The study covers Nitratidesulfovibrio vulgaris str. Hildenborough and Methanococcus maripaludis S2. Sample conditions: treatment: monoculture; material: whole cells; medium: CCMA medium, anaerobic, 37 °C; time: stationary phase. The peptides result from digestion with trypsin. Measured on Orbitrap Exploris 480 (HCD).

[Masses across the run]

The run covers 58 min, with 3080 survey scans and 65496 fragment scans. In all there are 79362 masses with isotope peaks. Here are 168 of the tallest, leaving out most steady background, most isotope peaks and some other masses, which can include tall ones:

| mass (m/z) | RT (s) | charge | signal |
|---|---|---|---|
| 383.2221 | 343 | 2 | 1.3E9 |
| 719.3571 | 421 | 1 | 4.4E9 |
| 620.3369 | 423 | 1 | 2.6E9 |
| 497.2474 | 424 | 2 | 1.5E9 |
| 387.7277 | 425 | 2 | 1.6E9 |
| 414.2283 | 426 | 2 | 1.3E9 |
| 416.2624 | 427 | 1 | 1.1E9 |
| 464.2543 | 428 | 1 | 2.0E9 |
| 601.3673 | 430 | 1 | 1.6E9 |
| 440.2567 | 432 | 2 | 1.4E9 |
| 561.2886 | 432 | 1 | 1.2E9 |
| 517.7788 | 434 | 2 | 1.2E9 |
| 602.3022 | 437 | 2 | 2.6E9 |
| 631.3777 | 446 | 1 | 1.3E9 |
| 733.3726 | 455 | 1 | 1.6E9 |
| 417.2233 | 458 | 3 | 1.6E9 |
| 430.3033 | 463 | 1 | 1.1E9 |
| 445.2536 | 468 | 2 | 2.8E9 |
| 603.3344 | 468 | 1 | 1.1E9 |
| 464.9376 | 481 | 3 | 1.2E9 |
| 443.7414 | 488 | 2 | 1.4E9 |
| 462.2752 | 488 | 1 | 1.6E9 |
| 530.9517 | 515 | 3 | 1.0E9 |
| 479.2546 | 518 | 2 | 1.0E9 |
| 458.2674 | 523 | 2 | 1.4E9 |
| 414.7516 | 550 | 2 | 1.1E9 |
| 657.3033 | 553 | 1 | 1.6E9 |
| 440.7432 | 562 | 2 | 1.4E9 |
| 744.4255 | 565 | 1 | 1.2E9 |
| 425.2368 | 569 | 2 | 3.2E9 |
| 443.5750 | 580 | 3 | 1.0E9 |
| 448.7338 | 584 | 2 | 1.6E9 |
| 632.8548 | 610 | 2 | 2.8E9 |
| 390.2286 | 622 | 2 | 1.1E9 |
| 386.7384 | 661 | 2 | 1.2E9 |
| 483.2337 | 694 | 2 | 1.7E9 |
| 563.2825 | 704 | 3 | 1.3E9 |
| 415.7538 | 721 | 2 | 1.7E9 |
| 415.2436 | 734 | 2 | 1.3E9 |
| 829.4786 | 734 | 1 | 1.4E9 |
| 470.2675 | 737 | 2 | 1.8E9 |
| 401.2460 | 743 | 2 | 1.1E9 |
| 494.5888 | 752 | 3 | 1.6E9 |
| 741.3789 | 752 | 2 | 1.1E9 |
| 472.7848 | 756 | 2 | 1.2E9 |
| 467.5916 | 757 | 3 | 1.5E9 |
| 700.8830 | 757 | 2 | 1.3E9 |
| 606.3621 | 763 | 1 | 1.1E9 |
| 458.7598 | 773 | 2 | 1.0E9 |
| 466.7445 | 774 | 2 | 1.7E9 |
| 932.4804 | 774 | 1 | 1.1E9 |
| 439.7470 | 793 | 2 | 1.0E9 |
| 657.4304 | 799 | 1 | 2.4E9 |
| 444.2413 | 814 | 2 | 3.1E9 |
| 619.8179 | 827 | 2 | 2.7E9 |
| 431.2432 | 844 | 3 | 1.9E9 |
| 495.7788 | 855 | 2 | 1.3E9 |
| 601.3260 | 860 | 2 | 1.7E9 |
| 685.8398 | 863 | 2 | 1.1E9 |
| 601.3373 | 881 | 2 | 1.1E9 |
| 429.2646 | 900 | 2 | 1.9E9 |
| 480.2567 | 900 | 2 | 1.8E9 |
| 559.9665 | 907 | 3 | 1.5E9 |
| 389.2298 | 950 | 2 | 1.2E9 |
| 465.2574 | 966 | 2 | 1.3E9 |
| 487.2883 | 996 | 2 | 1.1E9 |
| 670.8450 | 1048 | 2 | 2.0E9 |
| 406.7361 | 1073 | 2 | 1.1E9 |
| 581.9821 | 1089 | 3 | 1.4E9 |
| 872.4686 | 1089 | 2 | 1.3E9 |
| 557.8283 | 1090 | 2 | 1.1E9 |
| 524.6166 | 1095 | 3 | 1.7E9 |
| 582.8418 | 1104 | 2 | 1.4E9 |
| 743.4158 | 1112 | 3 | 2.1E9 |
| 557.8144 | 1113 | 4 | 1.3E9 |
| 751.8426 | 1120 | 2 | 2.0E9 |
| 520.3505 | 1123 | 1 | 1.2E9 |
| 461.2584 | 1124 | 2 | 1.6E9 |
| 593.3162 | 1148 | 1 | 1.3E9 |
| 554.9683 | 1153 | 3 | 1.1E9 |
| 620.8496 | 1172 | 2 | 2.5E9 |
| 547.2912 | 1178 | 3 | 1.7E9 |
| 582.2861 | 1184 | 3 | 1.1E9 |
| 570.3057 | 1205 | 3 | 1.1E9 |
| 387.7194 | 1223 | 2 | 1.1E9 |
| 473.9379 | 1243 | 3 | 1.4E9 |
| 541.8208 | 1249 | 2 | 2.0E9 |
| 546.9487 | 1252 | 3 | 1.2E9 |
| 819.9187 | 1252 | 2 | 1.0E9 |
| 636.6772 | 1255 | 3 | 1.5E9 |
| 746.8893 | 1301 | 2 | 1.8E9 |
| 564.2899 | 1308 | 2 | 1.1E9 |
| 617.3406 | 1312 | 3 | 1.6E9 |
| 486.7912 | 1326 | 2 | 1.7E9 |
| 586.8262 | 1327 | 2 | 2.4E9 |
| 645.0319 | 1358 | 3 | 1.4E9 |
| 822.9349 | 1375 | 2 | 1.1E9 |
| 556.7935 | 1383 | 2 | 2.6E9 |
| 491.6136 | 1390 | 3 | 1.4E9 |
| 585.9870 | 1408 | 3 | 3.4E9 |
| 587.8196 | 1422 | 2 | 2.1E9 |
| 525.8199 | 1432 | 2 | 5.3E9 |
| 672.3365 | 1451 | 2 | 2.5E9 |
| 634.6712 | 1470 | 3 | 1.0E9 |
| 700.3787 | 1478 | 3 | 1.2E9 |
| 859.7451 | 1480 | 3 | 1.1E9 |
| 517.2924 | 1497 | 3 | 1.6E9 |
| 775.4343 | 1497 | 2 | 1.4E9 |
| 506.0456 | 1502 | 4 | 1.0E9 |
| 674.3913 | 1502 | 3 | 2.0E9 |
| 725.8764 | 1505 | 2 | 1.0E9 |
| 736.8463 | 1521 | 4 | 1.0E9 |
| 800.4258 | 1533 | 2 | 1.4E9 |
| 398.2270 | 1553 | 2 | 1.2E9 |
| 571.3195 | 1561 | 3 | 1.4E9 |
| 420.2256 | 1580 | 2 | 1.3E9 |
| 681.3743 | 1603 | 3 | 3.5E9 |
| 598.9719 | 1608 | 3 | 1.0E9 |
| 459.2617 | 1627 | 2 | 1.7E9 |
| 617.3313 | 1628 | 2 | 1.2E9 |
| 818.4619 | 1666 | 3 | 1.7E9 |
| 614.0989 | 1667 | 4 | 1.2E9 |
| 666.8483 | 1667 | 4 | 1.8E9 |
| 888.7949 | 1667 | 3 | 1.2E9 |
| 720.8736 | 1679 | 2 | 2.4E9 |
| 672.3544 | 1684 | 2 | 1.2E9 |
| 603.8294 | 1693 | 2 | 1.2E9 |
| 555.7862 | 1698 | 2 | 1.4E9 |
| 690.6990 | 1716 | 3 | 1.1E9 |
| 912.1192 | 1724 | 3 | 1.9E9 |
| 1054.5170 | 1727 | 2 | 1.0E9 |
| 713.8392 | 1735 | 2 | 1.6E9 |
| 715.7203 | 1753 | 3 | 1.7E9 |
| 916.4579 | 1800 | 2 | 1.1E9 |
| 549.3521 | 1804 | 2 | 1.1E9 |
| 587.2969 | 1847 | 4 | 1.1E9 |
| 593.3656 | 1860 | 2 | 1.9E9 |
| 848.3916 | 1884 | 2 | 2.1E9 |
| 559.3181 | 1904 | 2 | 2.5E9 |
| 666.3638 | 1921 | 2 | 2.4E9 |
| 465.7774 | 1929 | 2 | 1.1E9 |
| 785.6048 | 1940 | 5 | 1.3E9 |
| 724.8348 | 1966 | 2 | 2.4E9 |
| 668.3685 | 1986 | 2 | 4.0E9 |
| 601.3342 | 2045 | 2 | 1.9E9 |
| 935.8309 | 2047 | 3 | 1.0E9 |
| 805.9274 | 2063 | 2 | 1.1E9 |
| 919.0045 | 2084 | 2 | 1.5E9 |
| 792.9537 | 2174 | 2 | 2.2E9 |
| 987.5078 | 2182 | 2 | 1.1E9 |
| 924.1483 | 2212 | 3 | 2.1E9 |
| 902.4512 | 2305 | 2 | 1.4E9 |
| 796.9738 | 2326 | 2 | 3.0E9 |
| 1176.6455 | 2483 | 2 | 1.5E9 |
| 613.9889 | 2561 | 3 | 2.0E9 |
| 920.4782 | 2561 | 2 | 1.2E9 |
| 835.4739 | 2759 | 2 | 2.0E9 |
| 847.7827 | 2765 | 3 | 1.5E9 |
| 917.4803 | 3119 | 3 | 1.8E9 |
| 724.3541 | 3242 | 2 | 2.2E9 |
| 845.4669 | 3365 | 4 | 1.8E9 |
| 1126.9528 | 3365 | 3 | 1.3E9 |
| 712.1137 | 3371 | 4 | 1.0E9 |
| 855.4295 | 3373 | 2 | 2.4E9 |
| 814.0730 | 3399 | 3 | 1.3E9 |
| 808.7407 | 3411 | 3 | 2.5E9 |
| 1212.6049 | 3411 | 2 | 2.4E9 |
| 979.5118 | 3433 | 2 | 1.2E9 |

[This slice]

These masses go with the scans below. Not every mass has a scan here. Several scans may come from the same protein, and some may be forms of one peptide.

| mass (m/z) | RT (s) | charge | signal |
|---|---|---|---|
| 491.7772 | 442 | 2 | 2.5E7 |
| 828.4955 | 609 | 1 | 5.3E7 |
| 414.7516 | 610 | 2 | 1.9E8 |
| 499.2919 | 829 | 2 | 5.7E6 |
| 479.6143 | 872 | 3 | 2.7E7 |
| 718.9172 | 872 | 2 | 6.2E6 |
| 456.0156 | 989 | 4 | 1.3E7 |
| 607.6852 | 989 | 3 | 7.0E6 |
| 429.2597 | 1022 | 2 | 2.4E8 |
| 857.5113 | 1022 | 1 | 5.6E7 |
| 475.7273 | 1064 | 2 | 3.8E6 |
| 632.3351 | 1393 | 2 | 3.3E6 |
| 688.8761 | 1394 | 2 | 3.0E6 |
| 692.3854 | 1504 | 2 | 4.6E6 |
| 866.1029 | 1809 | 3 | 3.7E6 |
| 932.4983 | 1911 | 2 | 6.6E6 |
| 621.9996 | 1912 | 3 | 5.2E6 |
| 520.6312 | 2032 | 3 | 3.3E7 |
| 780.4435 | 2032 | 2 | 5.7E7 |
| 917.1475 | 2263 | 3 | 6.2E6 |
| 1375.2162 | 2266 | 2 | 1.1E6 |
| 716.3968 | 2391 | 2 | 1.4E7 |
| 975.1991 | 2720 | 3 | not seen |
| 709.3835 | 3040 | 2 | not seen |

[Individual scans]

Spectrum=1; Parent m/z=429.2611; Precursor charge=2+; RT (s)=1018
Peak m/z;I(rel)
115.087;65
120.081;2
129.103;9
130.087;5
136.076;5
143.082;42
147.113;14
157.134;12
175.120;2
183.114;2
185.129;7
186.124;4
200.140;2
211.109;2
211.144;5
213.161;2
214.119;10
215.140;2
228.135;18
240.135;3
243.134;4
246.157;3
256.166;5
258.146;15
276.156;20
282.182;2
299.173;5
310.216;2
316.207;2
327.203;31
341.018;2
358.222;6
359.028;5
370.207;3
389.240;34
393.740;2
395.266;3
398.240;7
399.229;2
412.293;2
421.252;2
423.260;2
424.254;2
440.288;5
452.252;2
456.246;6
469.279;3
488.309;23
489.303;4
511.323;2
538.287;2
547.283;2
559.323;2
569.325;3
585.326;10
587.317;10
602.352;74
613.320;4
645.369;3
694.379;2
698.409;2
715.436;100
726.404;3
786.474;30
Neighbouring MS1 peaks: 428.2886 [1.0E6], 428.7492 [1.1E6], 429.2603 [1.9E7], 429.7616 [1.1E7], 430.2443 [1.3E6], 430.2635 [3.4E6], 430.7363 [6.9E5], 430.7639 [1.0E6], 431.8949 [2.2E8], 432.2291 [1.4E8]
Peptide: AALNVIEK
Confidence: 99%
Alternative assignments: nothing close
Annotated peaks:
  147.11 y(1)
  276.16 y(2)
  389.24 y(3)
  488.31 y(4)
  602.35 y(5)
  715.44 y(6)
  358.22 y(6)(2+)
  786.47 y(7)
  393.74 y(7)(2+)
  143.08 b(2)
  256.17 b(3)
  370.21 b(4)
  469.28 b(5)
  129.10 y(1)-H2O
  130.09 y(1)-NH3
  258.15 y(2)-H2O
  585.33 y(5)-NH3
  698.41 y(6)-NH3
  452.25 b(5)-NH3
  694.38 b(7)-NH3
  115.09 a(2)
  157.13 int. AL-CO
  185.13 int. AL
  186.12 int. NV-CO
  200.14 int. LN-CO
  213.16 int. VI
  214.12 int. NV
  215.14 int. IE-CO
  228.14 int. LN
  243.13 int. IE
  299.17 int. ALN
  327.20 int. LNV
  398.24 int. ALNV
  440.29 int. LNVI
  456.25 int. NVIE

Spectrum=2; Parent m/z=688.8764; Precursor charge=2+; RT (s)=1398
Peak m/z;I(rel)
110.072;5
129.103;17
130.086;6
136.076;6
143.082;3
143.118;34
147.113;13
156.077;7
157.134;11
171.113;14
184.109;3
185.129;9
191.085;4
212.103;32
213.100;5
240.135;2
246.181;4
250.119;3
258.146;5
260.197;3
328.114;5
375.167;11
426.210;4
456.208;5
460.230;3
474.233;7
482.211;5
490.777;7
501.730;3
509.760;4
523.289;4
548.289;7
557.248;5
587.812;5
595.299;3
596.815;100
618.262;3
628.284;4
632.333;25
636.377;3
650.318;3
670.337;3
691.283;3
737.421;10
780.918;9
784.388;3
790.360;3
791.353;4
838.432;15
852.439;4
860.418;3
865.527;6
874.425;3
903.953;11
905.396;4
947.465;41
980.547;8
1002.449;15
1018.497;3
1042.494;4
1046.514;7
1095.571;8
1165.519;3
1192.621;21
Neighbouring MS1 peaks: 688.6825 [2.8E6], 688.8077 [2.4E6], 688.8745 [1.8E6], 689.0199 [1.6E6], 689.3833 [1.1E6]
Peptide: IAPDDKTINYVK
Confidence: 99%
Alternative assignments: nothing close
Annotated peaks:
  147.11 y(1)
  246.18 y(2)
  523.29 y(4)
  636.38 y(5)
  737.42 y(6)
  980.55 y(8)
  490.78 y(8)(2+)
  1095.57 y(9)
  548.29 y(9)(2+)
  1192.62 y(10)
  596.82 y(10)(2+)
  632.33 y(11)(2+)
  185.13 b(2)
  129.10 y(1)-H2O
  130.09 y(1)-NH3
  587.81 y(10)-H2O(2+)
  157.13 a(2)
  328.11 int. PDD
  456.21 int. PDDK
  136.08 immonium Y

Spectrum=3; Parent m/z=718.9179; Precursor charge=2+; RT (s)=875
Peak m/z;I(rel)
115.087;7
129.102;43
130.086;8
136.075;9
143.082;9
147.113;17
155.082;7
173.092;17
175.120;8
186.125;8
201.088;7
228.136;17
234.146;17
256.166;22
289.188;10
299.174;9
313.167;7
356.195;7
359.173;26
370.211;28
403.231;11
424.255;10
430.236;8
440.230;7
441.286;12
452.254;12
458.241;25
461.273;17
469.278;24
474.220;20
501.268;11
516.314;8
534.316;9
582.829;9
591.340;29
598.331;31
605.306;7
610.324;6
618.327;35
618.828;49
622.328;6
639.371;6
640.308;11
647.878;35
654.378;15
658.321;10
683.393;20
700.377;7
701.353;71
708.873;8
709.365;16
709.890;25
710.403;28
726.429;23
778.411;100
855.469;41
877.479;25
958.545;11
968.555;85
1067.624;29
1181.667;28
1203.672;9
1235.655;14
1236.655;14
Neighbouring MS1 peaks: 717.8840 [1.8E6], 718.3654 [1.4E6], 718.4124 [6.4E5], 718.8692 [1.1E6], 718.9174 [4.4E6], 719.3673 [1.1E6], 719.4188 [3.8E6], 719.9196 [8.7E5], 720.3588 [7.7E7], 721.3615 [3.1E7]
Relative to scan 1, the neutral mass is about 579.31 Da heavier. The peaks in common include scan 1's b(2), b(3), b(4), b(5) and y(1). Shifted by that mass, divided by the ion's charge: that scan's y(2) to 855.47 (y(8) here), y(3) to 968.56 (y(9) here), y(4) to 1067.62 (y(10) here), y(5) to 1181.67 (y(11) here), y(6)(2+) to 647.88 (y(12)(2+) here).
Peptide: AALNVIEKHGGISK
Confidence: 99%
Alternative assignments: nothing close
Annotated peaks:
  147.11 y(1)
  234.15 y(2)
  461.27 y(5)
  598.33 y(6)
  726.43 y(7)
  855.47 y(8)
  968.56 y(9)
  1067.62 y(10)
  534.32 y(10)(2+)
  1181.67 y(11)
  591.34 y(11)(2+)
  647.88 y(12)(2+)
  683.39 y(13)(2+)
  143.08 b(2)
  256.17 b(3)
  370.21 b(4)
  469.28 b(5)
  129.10 y(1)-H2O
  130.09 y(1)-NH3
  582.83 y(11)-NH3(2+)
  639.37 y(12)-NH3(2+)
  452.25 b(5)-NH3
  958.55 b(9)-H2O
  115.09 a(2)
  441.29 a(5)
  710.40 prec-NH3(2+)
  228.14 int. LN
  299.17 int. ALN

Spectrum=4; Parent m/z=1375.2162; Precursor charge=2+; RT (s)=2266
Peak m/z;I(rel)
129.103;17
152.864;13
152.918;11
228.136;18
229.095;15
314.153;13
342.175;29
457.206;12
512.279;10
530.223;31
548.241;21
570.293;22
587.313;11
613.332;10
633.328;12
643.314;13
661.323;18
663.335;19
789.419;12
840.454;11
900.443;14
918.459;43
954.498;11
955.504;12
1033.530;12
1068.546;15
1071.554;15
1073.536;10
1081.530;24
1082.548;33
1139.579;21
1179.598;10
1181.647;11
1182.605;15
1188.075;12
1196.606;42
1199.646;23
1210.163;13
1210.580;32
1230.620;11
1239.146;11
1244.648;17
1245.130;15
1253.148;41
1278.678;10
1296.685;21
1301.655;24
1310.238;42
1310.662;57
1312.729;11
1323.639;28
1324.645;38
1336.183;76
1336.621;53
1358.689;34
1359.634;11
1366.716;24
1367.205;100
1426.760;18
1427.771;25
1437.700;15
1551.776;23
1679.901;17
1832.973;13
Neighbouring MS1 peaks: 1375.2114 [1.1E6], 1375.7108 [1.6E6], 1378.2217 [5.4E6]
Peptide: MSISELKEYEINLKNQEINNLNL
Confidence: 99%
Alternative assignments: nothing close
Annotated peaks:
  587.31 y(5)
  1071.55 y(9)
  1199.65 y(10)
  1312.73 y(11)
  1426.76 y(12)
  548.24 b(5)
  661.32 b(6)
  789.42 b(7)
  918.46 b(8)
  1081.53 b(9)
  1210.58 b(10)
  1323.64 b(11)
  1437.70 b(12)
  228.14 y(2)-H2O
  570.29 y(5)-NH3
  1181.65 y(10)-H2O
  1182.61 y(10)-NH3
  314.15 b(3)-H2O
  530.22 b(5)-H2O
  643.31 b(6)-H2O
  900.44 b(8)-H2O
  1073.54 b(18)-NH3(2+)
  633.33 a(6)
  1366.72 prec-NH3(2+)
  1324.65 b(11) M+1
  1427.77 y(12) M+1

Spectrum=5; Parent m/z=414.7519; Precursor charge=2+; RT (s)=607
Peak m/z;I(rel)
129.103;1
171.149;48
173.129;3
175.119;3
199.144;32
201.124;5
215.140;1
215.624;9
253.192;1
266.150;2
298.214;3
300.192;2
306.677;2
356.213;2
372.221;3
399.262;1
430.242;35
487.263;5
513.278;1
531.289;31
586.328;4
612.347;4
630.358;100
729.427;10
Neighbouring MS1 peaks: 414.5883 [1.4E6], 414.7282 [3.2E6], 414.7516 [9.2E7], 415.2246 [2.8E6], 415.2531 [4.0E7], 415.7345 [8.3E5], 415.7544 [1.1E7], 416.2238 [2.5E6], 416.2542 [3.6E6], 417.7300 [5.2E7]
Peptide: VVVTPASR
Confidence: 99%
Alternative assignments: nothing close
Annotated peaks:
  175.12 y(1)
  430.24 y(4)
  215.62 y(4)(2+)
  531.29 y(5)
  266.15 y(5)(2+)
  630.36 y(6)
  729.43 y(7)
  199.14 b(2)
  298.21 b(3)
  399.26 b(4)
  513.28 y(5)-H2O
  612.35 y(6)-H2O
  306.68 y(6)-H2O(2+)
  356.21 y(7)-H2O(2+)
  171.15 a(2)
  173.13 int. VT-CO
  201.12 int. VT
  300.19 int. VVT

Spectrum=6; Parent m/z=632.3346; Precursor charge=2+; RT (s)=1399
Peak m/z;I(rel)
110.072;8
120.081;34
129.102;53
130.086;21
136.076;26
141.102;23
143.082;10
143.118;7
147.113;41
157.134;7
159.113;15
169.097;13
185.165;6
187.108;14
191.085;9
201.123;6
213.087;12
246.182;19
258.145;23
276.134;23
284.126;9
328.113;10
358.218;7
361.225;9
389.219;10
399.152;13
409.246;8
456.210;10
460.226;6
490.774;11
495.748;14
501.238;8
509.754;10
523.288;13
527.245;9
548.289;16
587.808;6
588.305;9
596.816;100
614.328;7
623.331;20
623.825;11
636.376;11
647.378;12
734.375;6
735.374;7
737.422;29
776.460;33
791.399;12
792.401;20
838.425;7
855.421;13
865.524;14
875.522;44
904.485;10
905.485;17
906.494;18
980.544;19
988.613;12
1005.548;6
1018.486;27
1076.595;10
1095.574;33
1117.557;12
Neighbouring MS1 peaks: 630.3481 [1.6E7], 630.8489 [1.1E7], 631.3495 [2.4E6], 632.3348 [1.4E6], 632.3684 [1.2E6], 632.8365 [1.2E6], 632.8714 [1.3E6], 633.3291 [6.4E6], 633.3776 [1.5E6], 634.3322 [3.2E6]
Relative to scan 2, the neutral mass is about 113.08 Da lighter. The two peak together, so the shorter may have broken off the longer in the ion source. Recurring here: that scan's y(4), y(5), y(6), y(8), y(8)(2+), y(9), y(9)(2+) and y(10)(2+).
Peptide: APDDKTINYVK
Confidence: 99%
Alternative assignments: nothing close
Annotated peaks:
  147.11 y(1)
  246.18 y(2)
  409.25 y(3)
  523.29 y(4)
  636.38 y(5)
  737.42 y(6)
  865.52 y(7)
  980.54 y(8)
  490.77 y(8)(2+)
  1095.57 y(9)
  548.29 y(9)(2+)
  596.82 y(10)(2+)
  169.10 b(2)
  284.13 b(3)
  399.15 b(4)
  527.25 b(5)
  855.42 b(8)
  1018.49 b(9)
  1117.56 b(10)
  129.10 y(1)-H2O
  130.09 y(1)-NH3
  587.81 y(10)-H2O(2+)
  588.31 y(10)-NH3(2+)
  501.24 b(9)-NH3(2+)
  141.10 a(2)
  623.33 prec-H2O(2+)
  623.83 prec-NH3(2+)
  213.09 int. PD
  328.11 int. PDD
  456.21 int. PDDK
  136.08 immonium Y

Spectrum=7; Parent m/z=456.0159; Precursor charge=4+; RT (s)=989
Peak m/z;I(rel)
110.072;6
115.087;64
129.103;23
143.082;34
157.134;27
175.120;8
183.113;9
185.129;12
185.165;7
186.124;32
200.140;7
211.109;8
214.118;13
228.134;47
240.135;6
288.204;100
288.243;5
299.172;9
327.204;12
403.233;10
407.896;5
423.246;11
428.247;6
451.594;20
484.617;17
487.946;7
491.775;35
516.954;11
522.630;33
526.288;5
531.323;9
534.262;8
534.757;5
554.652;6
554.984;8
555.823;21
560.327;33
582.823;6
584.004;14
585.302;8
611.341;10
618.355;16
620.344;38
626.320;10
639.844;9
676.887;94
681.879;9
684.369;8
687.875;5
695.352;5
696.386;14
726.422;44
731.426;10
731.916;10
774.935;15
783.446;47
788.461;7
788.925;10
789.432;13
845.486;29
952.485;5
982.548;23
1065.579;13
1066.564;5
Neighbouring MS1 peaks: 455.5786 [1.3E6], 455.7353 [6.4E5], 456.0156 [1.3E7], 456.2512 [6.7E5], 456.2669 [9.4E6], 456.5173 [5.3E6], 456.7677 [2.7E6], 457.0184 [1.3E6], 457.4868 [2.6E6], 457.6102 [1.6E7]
Compared with scan 3, the neutral mass is about 384.21 Da heavier. The peaks in common include that scan's b(2). Moved by the same mass, divided by the ion's charge: scan 3's y(1) to 531.32 (y(4) here), y(2) to 618.36 (y(5) here), y(5) to 845.49 (y(8) here), y(6) to 982.55 (y(9) here), y(10)(2+) to 726.42 (y(13)(2+) here).
Peptide: AALNVIEKHGGISKDIR
Confidence: 99%
Alternative assignments: nothing close
Annotated peaks:
  175.12 y(1)
  288.20 y(2)
  403.23 y(3)
  531.32 y(4)
  618.36 y(5)
  788.46 y(7)
  845.49 y(8)
  423.25 y(8)(2+)
  982.55 y(9)
  491.78 y(9)(2+)
  555.82 y(10)(2+)
  620.34 y(11)(2+)
  676.89 y(12)(2+)
  451.59 y(12)(3+)
  726.42 y(13)(2+)
  484.62 y(13)(3+)
  783.45 y(14)(2+)
  522.63 y(14)(3+)
  560.33 y(15)(3+)
  584.00 y(16)(3+)
  143.08 b(2)
  611.34 y(11)-H2O(2+)
  774.94 y(14)-NH3(2+)
  115.09 a(2)
  157.13 int. AL-CO
  185.13 int. AL
  186.12 int. NV-CO
  200.14 int. LN-CO
  214.12 int. NV
  228.13 int. LN
  299.17 int. ALN
  327.20 int. LNV
  110.07 immonium H

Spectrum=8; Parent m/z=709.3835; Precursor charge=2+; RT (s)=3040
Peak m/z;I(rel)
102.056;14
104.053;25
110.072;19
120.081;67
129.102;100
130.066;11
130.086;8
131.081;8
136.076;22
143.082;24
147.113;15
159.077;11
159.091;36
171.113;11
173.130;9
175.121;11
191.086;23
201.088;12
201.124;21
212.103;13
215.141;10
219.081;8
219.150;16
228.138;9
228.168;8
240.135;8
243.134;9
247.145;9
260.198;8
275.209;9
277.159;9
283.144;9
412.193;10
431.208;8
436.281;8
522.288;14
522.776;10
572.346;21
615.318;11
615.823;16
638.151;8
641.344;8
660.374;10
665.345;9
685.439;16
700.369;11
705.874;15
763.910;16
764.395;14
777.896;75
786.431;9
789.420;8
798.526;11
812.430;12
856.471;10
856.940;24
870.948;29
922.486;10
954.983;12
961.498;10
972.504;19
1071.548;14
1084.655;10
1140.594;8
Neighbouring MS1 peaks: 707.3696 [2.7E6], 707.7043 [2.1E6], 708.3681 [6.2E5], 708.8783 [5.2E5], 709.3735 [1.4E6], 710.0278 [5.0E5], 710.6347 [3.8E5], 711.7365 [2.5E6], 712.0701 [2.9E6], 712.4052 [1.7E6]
Peptide: unidentified

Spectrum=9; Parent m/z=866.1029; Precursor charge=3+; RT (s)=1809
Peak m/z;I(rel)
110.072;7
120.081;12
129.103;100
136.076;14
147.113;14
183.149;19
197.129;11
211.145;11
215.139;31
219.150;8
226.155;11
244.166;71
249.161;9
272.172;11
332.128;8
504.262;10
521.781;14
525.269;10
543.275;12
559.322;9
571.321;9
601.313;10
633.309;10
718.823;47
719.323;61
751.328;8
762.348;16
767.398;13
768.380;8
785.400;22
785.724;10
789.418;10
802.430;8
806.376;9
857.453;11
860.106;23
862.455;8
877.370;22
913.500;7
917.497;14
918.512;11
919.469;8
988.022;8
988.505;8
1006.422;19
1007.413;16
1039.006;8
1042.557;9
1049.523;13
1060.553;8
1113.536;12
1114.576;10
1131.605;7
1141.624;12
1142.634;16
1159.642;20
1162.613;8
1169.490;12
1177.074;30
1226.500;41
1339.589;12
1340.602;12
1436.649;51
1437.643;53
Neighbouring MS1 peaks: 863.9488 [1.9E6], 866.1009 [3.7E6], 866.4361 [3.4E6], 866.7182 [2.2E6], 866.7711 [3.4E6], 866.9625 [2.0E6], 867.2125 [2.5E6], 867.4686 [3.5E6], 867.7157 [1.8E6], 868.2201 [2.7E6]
Peptide: LYDETPKEDMIVLGLKGGYDDPK
Confidence: 90%
Alternative assignments: nothing close
Annotated peaks:
  147.11 y(1)
  244.17 y(2)
  751.33 y(7)
  1049.52 y(10)
  525.27 y(10)(2+)
  1162.61 y(11)
  988.02 y(18)(2+)
  719.32 b(6)
  1177.07 b(21)(2+)
  129.10 y(1)-H2O
  226.16 y(2)-H2O
  249.16 a(2)
  860.11 prec-H2O(3+)
  136.08 immonium Y
Apparently also in the isolation window: EIKGDEIKFVPLGYEDEEMTPR, 3+, precursor 865.76. Ions: y(2) 272.17, y(4) 504.26, b(5) 543.28, y(6) 762.35, y(7) 877.37, b(8) 913.50, y(8) 1006.42, b(10) 1159.64, y(10) 1226.50, y(11) 1339.59, y(12) 1436.65

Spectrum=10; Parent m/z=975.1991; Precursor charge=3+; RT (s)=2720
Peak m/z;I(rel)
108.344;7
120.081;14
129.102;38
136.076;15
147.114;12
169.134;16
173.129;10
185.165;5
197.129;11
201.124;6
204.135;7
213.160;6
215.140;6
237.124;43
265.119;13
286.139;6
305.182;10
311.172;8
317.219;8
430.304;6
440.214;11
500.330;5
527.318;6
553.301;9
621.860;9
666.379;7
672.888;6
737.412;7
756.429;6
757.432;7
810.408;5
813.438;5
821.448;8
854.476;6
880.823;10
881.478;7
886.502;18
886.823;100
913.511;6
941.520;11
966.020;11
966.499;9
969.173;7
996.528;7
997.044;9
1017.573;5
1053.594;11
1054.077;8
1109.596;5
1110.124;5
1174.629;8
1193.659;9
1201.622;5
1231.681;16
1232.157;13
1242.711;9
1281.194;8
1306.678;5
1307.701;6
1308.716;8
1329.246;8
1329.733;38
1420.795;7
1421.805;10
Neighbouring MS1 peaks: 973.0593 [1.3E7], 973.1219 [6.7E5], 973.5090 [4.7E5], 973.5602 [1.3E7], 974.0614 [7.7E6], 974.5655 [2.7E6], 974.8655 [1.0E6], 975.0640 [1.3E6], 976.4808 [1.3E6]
Peptide: TYPVN(deam)EIIKLYDETPKEDMIVLGLK as its M+1 isotope
Confidence: 75%
Alternative assignments: TYPVNEIIKLYDETPKEDMIVLGLK as its M+2 isotope (15%)
A deamidated peptide is hard to tell from a heavier isotope of the unmodified one.
Annotated peaks for the leading candidate:
  147.11 y(1)
  317.22 y(3)
  430.30 y(4)
  1017.57 y(9)
  1242.71 y(11)
  621.86 y(11)(2+)
  1281.19 y(22)(2+)
  1329.73 y(23)(2+)
  886.82 y(23)(3+)
  265.12 b(2)
  129.10 y(1)-H2O
  237.12 a(2)
  969.17 prec-NH3(3+)
  136.08 immonium Y

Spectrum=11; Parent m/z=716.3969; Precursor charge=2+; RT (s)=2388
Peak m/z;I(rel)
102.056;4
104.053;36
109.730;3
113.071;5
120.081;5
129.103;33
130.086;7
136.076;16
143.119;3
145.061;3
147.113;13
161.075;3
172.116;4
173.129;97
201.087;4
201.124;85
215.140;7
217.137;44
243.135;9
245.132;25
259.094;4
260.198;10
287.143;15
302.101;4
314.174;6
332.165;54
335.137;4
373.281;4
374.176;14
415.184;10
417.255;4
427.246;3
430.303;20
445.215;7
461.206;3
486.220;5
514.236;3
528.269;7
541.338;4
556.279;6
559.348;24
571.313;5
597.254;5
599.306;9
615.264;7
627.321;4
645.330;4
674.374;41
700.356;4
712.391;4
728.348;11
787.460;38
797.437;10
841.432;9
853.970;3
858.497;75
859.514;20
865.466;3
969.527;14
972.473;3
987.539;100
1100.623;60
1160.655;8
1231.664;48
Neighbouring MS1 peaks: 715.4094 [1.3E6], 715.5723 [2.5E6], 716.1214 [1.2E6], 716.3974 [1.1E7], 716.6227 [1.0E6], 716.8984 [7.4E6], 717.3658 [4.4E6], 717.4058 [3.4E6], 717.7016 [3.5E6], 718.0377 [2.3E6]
Peptide: SIMLEAIDEGLIK
Confidence: 99%
Alternative assignments: nothing close
Annotated peaks:
  147.11 y(1)
  260.20 y(2)
  373.28 y(3)
  430.30 y(4)
  559.35 y(5)
  674.37 y(6)
  787.46 y(7)
  858.50 y(8)
  987.54 y(9)
  1100.62 y(10)
  1231.66 y(11)
  201.12 b(2)
  332.17 b(3)
  645.33 b(6)
  129.10 y(1)-H2O
  130.09 y(1)-NH3
  541.34 y(5)-H2O
  969.53 y(9)-H2O
  556.28 b(5)-H2O
  627.32 b(6)-H2O
  173.13 a(2)
  201.09 int. EA
  215.14 int. LE-CO
  217.14 int. IM-CO
  243.14 int. LE
  245.13 int. IM
  302.10 int. DEG
  314.17 int. LEA
  374.18 int. MLE
  415.18 int. IDEG
  445.22 int. MLEA
  102.06 immonium E
  104.05 immonium M

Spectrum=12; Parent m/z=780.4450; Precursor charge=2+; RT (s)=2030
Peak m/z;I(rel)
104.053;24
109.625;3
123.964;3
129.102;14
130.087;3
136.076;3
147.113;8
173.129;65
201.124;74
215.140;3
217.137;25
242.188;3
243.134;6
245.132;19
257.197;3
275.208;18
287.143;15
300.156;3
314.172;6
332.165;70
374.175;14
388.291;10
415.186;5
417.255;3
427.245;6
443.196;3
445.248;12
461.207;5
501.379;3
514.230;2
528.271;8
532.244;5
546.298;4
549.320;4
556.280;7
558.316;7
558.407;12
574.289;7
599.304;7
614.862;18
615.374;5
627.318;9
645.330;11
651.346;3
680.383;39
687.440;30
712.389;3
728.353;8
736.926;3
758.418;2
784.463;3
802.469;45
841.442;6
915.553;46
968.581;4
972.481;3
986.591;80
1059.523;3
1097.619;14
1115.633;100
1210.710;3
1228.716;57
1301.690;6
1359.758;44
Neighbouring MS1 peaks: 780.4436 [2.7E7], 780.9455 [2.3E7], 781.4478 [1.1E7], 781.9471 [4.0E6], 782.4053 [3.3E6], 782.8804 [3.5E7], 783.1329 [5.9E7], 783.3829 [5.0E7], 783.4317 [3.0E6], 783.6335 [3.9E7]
Against scan 11, the neutral mass is about 128.10 Da heavier. The peaks in common include that scan's b(2), b(3), b(6) and y(1). Shifted by that mass: that scan's y(2) to 388.29 (y(3) here), y(3) to 501.38 (y(4) here), y(5) to 687.44 (y(6) here), y(6) to 802.47 (y(7) here), y(7) to 915.55 (y(8) here).
Peptide: SIMLEAIDEGLIKK
Confidence: 99%
Alternative assignments: nothing close
Annotated peaks:
  147.11 y(1)
  275.21 y(2)
  388.29 y(3)
  501.38 y(4)
  687.44 y(6)
  802.47 y(7)
  915.55 y(8)
  986.59 y(9)
  1115.63 y(10)
  558.32 y(10)(2+)
  1228.72 y(11)
  614.86 y(11)(2+)
  1359.76 y(12)
  680.38 y(12)(2+)
  736.93 y(13)(2+)
  201.12 b(2)
  332.17 b(3)
  445.25 b(4)
  574.29 b(5)
  645.33 b(6)
  758.42 b(7)
  129.10 y(1)-H2O
  130.09 y(1)-NH3
  257.20 y(2)-H2O
  784.46 y(7)-H2O
  968.58 y(9)-H2O
  1097.62 y(10)-H2O
  549.32 y(10)-H2O(2+)
  1210.71 y(11)-H2O
  556.28 b(5)-H2O
  627.32 b(6)-H2O
  173.13 a(2)
  417.26 a(4)
  546.30 a(5)
  215.14 int. LE-CO
  217.14 int. IM-CO
  242.19 int. IK
  243.13 int. LE
  245.13 int. IM
  300.16 int. AID
  314.17 int. LEA
  374.18 int. MLE
  415.19 int. IDEG
  104.05 immonium M

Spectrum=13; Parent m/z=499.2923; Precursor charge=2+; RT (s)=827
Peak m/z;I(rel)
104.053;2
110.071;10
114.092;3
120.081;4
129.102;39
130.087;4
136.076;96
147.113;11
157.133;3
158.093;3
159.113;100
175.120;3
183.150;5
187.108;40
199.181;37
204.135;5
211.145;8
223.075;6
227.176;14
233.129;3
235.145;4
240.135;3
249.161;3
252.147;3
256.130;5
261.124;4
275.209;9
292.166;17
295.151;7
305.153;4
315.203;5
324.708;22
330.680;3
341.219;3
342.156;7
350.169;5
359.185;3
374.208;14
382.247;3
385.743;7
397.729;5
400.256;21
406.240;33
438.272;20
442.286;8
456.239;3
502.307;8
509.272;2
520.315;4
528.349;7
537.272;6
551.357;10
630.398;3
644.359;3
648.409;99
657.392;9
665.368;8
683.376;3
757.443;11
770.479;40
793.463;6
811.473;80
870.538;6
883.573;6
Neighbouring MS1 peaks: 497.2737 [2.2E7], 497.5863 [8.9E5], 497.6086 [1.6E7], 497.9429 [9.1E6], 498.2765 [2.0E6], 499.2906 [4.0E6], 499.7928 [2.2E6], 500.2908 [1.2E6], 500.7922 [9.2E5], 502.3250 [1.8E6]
Peptide: SVYPIYKK
Confidence: 99%
Alternative assignments: nothing close
Annotated peaks:
  147.11 y(1)
  275.21 y(2)
  438.27 y(3)
  551.36 y(4)
  648.41 y(5)
  324.71 y(5)(2+)
  811.47 y(6)
  406.24 y(6)(2+)
  187.11 b(2)
  350.17 b(3)
  129.10 y(1)-H2O
  130.09 y(1)-NH3
  397.73 y(6)-NH3(2+)
  159.11 a(2)
  183.15 int. PI-CO
  211.15 int. PI
  233.13 int. YP-CO
  261.12 int. YP
  292.17 int. YK
  374.21 int. YPI
  502.31 int. PIYK
  537.27 int. YPIY
  136.08 immonium Y
Apparently also in the isolation window: IILEKPVGK, 2+, precursor 498.83. Ions: y(2) 204.14, b(2) 227.18, y(4) 400.26, y(5) 528.35, y(6) 657.39, y(7) 770.48

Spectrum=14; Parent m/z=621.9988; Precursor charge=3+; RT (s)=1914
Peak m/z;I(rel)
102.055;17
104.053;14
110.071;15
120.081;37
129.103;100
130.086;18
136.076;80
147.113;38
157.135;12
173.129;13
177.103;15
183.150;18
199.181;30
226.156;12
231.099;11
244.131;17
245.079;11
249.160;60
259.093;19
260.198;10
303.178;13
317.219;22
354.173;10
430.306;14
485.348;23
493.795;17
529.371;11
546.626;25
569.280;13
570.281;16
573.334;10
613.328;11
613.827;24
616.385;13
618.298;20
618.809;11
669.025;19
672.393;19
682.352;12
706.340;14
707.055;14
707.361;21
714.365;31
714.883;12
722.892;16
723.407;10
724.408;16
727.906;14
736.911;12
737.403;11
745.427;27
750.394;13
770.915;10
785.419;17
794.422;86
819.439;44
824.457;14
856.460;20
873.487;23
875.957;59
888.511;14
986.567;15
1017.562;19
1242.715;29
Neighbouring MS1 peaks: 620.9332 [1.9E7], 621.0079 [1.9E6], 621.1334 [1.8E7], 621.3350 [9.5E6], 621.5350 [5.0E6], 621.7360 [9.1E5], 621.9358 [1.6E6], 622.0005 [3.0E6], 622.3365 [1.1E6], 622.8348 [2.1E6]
Relative to scan 9, the neutral mass is about 732.31 Da lighter. The peaks in common include scan 9's y(1). Moved by the same mass: that scan's y(10) to 317.22 (y(3) here), y(11) to 430.31 (y(4) here).
Peptide: LYDETPKEDMIVLGLK
Confidence: 99%
Alternative assignments: nothing close
Annotated peaks:
  147.11 y(1)
  260.20 y(2)
  317.22 y(3)
  430.31 y(4)
  529.37 y(5)
  888.51 y(8)
  1017.56 y(9)
  573.33 y(10)(2+)
  1242.72 y(11)
  672.39 y(12)(2+)
  736.91 y(13)(2+)
  794.42 y(14)(2+)
  875.96 y(15)(2+)
  129.10 y(1)-H2O
  130.09 y(1)-NH3
  727.91 y(13)-H2O(2+)
  785.42 y(14)-H2O(2+)
  249.16 a(2)
  102.06 immonium E
  104.05 immonium M
  136.08 immonium Y

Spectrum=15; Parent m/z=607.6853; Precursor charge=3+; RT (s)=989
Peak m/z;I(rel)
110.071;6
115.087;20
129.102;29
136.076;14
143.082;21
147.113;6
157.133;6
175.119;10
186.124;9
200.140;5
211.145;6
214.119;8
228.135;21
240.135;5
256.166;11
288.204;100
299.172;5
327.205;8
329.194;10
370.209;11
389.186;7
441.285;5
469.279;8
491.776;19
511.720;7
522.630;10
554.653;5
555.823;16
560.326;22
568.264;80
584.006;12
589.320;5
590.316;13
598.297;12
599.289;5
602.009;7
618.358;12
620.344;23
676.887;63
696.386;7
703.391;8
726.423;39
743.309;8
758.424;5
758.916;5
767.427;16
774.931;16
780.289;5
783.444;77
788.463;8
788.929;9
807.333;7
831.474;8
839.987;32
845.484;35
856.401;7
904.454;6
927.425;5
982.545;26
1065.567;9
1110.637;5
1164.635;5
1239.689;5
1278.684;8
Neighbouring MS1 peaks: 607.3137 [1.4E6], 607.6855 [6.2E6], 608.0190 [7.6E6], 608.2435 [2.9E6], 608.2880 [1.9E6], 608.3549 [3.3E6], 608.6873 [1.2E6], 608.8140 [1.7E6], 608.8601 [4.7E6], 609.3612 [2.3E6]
Same neutral mass as scan 7, in a different charge state and at about the same time. The peaks in common include scan 7's y(10)(2+), y(11)(2+), y(12)(2+), y(13)(2+), y(14)(2+), y(14)(3+), y(15)(3+) and y(16)(3+).
Peptide: AALNVIEKHGGISKDIR
Confidence: 99%
Alternative assignments: nothing close
Annotated peaks:
  175.12 y(1)
  288.20 y(2)
  618.36 y(5)
  788.46 y(7)
  845.48 y(8)
  982.55 y(9)
  491.78 y(9)(2+)
  1110.64 y(10)
  555.82 y(10)(2+)
  1239.69 y(11)
  620.34 y(11)(2+)
  676.89 y(12)(2+)
  726.42 y(13)(2+)
  783.44 y(14)(2+)
  522.63 y(14)(3+)
  839.99 y(15)(2+)
  560.33 y(15)(3+)
  584.01 y(16)(3+)
  143.08 b(2)
  256.17 b(3)
  370.21 b(4)
  469.28 b(5)
  767.43 b(15)(2+)
  774.93 y(14)-NH3(2+)
  831.47 y(15)-NH3(2+)
  758.42 b(15)-H2O(2+)
  758.92 b(15)-NH3(2+)
  115.09 a(2)
  441.29 a(5)
  602.01 prec-NH3(3+)
  186.12 int. NV-CO
  200.14 int. LN-CO
  214.12 int. NV
  228.14 int. LN
  299.17 int. ALN
  327.21 int. LNV
  110.07 immonium H

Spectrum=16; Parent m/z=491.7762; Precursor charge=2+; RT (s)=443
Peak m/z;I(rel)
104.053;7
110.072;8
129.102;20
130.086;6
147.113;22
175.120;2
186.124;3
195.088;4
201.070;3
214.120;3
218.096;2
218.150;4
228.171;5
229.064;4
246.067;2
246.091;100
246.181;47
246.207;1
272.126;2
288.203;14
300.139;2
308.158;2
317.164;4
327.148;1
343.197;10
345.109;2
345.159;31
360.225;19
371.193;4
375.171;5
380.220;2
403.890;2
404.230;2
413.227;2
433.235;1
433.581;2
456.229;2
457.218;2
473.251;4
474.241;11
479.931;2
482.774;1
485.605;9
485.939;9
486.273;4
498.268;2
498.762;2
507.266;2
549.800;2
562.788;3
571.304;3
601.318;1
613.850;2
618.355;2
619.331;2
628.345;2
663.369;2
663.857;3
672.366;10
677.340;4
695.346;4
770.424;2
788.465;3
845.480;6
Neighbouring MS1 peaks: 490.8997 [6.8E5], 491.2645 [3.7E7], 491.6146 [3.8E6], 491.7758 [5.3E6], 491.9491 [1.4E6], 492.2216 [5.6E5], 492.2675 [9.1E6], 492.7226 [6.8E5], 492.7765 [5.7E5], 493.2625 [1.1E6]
Against scan 15, this peptide measures about 838.50 Da lighter. Shared peaks include that scan's y(1), y(2), y(5), y(7) and y(8).
Peptide: HGGISKDIR
Confidence: 75%
Alternative assignments: another sequence or form (25%)
Annotated peaks:
  175.12 y(1)
  288.20 y(2)
  618.36 y(5)
  788.47 y(7)
  845.48 y(8)
  195.09 b(2)
  695.35 b(7)
  677.34 b(7)-H2O
  482.77 prec-H2O(2+)
  110.07 immonium H

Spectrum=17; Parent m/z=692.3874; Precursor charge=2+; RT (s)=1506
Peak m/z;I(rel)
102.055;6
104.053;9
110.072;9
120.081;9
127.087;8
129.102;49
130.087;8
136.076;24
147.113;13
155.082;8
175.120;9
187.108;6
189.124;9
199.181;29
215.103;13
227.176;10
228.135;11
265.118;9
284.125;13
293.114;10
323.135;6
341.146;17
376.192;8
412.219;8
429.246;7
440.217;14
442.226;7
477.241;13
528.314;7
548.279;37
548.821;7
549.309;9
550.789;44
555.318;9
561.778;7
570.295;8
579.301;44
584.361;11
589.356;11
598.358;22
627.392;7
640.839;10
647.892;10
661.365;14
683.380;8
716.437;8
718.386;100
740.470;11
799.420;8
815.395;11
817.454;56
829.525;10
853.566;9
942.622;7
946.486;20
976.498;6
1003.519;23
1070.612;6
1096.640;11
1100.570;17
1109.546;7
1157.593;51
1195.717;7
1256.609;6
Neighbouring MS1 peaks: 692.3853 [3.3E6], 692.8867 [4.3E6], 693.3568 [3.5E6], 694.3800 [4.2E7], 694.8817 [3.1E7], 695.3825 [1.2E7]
Peptide: LLGPGEVGIATSNR
Confidence: 99%
Alternative assignments: nothing close
Annotated peaks:
  175.12 y(1)
  376.19 y(3)
  477.24 y(4)
  548.28 y(5)
  661.37 y(6)
  718.39 y(7)
  817.45 y(8)
  1003.52 y(10)
  1100.57 y(11)
  550.79 y(11)(2+)
  1157.59 y(12)
  579.30 y(12)(2+)
  227.18 b(2)
  570.30 y(12)-H2O(2+)
  549.31 b(6)-H2O
  199.18 a(2)
  683.38 prec-H2O(2+)
  127.09 int. GP-CO
  155.08 int. GP
  284.13 int. PGE
  341.15 int. GPGE
  440.22 int. PGEVG
  102.06 immonium E

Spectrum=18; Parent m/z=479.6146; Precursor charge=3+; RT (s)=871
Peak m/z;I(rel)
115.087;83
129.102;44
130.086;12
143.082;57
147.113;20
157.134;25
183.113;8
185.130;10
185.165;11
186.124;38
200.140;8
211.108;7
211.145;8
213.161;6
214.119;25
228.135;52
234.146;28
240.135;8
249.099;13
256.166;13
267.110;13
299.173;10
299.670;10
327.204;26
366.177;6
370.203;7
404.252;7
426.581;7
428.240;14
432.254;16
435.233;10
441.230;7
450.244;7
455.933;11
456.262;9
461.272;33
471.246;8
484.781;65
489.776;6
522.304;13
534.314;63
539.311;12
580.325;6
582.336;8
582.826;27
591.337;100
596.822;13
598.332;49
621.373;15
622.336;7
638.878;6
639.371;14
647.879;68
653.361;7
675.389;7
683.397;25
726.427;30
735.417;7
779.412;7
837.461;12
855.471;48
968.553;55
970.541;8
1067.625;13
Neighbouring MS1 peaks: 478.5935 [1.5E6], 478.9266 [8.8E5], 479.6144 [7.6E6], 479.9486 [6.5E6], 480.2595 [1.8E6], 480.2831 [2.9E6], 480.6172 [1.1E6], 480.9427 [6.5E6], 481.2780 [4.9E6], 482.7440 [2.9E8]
Same neutral mass as scan 3, at another charge and at about the same time. The peaks in common include that scan's y(7), y(8), y(9), y(10), y(10)(2+), y(11)(2+), y(12)(2+) and y(13)(2+).
Peptide: AALNVIEKHGGISK
Confidence: 99%
Alternative assignments: nothing close
Annotated peaks:
  147.11 y(1)
  234.15 y(2)
  404.25 y(4)
  461.27 y(5)
  598.33 y(6)
  299.67 y(6)(2+)
  726.43 y(7)
  855.47 y(8)
  428.24 y(8)(2+)
  968.55 y(9)
  484.78 y(9)(2+)
  1067.63 y(10)
  534.31 y(10)(2+)
  591.34 y(11)(2+)
  647.88 y(12)(2+)
  432.25 y(12)(3+)
  683.40 y(13)(2+)
  455.93 y(13)(3+)
  143.08 b(2)
  256.17 b(3)
  129.10 y(1)-H2O
  130.09 y(1)-NH3
  580.33 y(6)-H2O
  837.46 y(8)-H2O
  582.34 y(11)-H2O(2+)
  582.83 y(11)-NH3(2+)
  638.88 y(12)-H2O(2+)
  639.37 y(12)-NH3(2+)
  115.09 a(2)
  157.13 int. AL-CO
  185.13 int. AL
  185.17 int. VI-CO
  186.12 int. NV-CO
  200.14 int. LN-CO
  213.16 int. VI
  214.12 int. NV
  228.14 int. LN
  299.17 int. ALN
  327.20 int. LNV

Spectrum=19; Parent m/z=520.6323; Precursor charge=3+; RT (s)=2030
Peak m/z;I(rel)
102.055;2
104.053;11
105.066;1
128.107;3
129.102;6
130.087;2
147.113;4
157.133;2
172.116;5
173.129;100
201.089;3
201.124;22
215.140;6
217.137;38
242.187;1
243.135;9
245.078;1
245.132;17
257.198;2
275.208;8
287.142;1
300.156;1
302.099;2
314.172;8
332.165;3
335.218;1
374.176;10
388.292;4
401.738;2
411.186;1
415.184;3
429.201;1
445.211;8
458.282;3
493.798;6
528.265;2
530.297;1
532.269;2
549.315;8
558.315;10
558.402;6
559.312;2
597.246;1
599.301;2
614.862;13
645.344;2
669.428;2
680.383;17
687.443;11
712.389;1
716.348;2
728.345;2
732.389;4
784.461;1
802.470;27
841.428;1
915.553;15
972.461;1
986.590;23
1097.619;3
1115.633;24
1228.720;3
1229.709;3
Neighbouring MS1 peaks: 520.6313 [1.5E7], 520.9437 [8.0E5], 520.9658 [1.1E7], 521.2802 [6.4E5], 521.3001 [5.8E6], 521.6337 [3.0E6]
The same neutral mass as scan 12, in a different charge state and at about the same time. Shared peaks include scan 12's y(7), y(8), y(9), y(10), y(10)(2+), y(11), y(11)(2+) and y(12)(2+).
Peptide: SIMLEAIDEGLIKK
Confidence: 99%
Alternative assignments: nothing close
Annotated peaks:
  147.11 y(1)
  275.21 y(2)
  388.29 y(3)
  558.40 y(5)
  687.44 y(6)
  802.47 y(7)
  401.74 y(7)(2+)
  915.55 y(8)
  458.28 y(8)(2+)
  986.59 y(9)
  493.80 y(9)(2+)
  1115.63 y(10)
  558.32 y(10)(2+)
  1228.72 y(11)
  614.86 y(11)(2+)
  680.38 y(12)(2+)
  201.12 b(2)
  332.17 b(3)
  129.10 y(1)-H2O
  130.09 y(1)-NH3
  257.20 y(2)-H2O
  669.43 y(6)-H2O
  335.22 y(6)-H2O(2+)
  784.46 y(7)-H2O
  1097.62 y(10)-H2O
  549.32 y(10)-H2O(2+)
  173.13 a(2)
  201.09 int. EA
  215.14 int. LE-CO
  217.14 int. IM-CO
  242.19 int. IK
  243.14 int. LE
  245.08 int. DE
  245.13 int. IM
  300.16 int. AID
  302.10 int. DEG
  314.17 int. LEA
  374.18 int. MLE
  415.18 int. IDEG
  429.20 int. EAID
  445.21 int. MLEA
  102.06 immonium E
  104.05 immonium M

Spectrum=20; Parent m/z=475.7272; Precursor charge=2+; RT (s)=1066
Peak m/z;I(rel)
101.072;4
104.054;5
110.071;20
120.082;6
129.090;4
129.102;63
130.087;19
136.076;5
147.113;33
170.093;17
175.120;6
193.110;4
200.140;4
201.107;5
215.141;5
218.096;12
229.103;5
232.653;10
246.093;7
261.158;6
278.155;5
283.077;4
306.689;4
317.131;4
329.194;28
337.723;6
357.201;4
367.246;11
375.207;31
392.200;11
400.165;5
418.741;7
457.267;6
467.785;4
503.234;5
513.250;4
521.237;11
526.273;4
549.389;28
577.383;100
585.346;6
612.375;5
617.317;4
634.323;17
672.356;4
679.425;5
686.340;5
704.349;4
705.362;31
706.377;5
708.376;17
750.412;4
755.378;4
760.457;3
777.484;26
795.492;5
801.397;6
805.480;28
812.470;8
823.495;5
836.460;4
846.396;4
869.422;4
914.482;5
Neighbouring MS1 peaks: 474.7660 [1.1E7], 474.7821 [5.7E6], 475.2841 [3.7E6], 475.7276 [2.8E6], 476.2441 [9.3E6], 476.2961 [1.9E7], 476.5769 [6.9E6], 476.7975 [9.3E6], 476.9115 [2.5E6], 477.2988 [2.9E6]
Peptide: NMAIEMGGK
Confidence: 99%
Alternative assignments: nothing close
Annotated peaks:
  147.11 y(1)
  261.16 y(3)
  392.20 y(4)
  521.24 y(5)
  634.32 y(6)
  705.36 y(7)
  246.09 b(2)
  317.13 b(3)
  129.10 y(1)-H2O
  130.09 y(1)-NH3
  503.23 y(5)-H2O
  218.10 a(2)
  104.05 immonium M

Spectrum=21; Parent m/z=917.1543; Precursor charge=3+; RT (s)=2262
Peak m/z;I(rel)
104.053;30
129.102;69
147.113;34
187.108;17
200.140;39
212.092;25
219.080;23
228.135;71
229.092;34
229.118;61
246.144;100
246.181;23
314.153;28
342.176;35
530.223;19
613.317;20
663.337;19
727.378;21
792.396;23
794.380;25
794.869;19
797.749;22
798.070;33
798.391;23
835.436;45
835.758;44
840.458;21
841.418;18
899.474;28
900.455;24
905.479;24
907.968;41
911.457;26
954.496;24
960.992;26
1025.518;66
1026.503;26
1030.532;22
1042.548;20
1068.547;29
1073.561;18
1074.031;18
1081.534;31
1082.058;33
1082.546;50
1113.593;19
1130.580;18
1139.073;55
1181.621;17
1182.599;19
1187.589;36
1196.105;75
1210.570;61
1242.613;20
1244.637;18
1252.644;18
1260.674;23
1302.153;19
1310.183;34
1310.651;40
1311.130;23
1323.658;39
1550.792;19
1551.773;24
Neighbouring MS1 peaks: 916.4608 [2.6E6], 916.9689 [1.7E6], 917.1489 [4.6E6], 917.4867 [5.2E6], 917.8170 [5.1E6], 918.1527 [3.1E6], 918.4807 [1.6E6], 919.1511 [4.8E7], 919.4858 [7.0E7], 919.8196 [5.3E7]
The same neutral mass as scan 4, at another charge and at about the same time. Shared peaks include that scan's b(9), b(10) and b(11).
Peptide: MSISELKEYEINLKNQEINNLNL
Confidence: 90%
Alternative assignments: nothing close
Annotated peaks:
  246.14 y(2)
  219.08 b(2)
  1081.53 b(9)
  1210.57 b(10)
  1323.66 b(11)
  1550.79 b(13)
  960.99 b(16)(2+)
  1025.52 b(17)(2+)
  1082.06 b(18)(2+)
  1139.07 b(19)(2+)
  1196.11 b(20)(2+)
  1252.64 b(21)(2+)
  228.14 y(2)-H2O
  229.12 y(2)-NH3
  1181.62 y(10)-H2O
  1182.60 y(10)-NH3
  907.97 y(15)-NH3(2+)
  314.15 b(3)-H2O
  530.22 b(5)-H2O
  900.46 b(8)-H2O
  1073.56 b(18)-NH3(2+)
  1130.58 b(19)-NH3(2+)
  1187.59 b(20)-NH3(2+)
  911.46 prec-NH3(3+)
  229.09 int. NN
  342.18 int. INN
  104.05 immonium M

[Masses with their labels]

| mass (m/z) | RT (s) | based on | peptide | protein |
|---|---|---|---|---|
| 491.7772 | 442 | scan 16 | HGGISKDIR (uncertain) | leuC, if the peptide is right |
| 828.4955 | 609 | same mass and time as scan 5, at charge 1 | VVVTPASR | leuC |
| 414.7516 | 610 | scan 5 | VVVTPASR | leuC |
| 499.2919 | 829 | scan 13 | SVYPIYKK | Uncharacterized protein (Q6LXN7) |
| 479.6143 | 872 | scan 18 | AALNVIEKHGGISK | leuC |
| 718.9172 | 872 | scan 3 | AALNVIEKHGGISK | leuC |
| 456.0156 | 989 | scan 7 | AALNVIEKHGGISKDIR | leuC |
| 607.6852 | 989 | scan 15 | AALNVIEKHGGISKDIR | leuC |
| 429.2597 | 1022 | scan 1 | AALNVIEK | leuC |
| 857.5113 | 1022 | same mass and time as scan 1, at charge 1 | AALNVIEK | leuC |
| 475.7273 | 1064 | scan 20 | NMAIEMGGK | leuC |
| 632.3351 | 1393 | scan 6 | APDDKTINYVK | leuC |
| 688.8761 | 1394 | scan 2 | IAPDDKTINYVK | leuC |
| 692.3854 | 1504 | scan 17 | LLGPGEVGIATSNR | leuC |
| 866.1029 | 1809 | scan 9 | LYDETPKEDMIVLGLKGGYDDPK | Uncharacterized protein (Q6LXN7) |
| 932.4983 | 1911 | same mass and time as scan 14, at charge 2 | LYDETPKEDMIVLGLK | Uncharacterized protein (Q6LXN7) |
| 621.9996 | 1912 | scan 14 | LYDETPKEDMIVLGLK | Uncharacterized protein (Q6LXN7) |
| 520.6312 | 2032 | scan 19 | SIMLEAIDEGLIKK | leuC |
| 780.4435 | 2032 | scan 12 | SIMLEAIDEGLIKK | leuC |
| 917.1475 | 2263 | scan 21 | MSISELKEYEINLKNQEINNLNL | Uncharacterized protein (Q6LXN7) |
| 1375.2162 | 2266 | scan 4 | MSISELKEYEINLKNQEINNLNL | Uncharacterized protein (Q6LXN7) |
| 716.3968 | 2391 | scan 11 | SIMLEAIDEGLIK | leuC |
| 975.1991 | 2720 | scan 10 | TYPVN(deam)EIIKLYDETPKEDMIVLGLK as its M+1 isotope (uncertain) | Uncharacterized protein (Q6LXN7) |
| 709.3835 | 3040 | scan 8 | unknown | - |

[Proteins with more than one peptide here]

- Scans 1, 2, 3, 5, 6, 7, 11, 12, 15, 17, 18, 19 and 20: 10 peptides of 3-isopropylmalate dehydratase large subunit (leuC, Q6LY44). These scans cover residues 215-223, 227-238, 314-352 and 375-388 of its 424 residues. Scan 16 may belong here too.
- Scans 4, 9, 10, 13, 14 and 21: 5 peptides of Uncharacterized protein (MMP1312, Q6LXN7). These scans cover residues 133-172 and 186-208 of its 208 residues.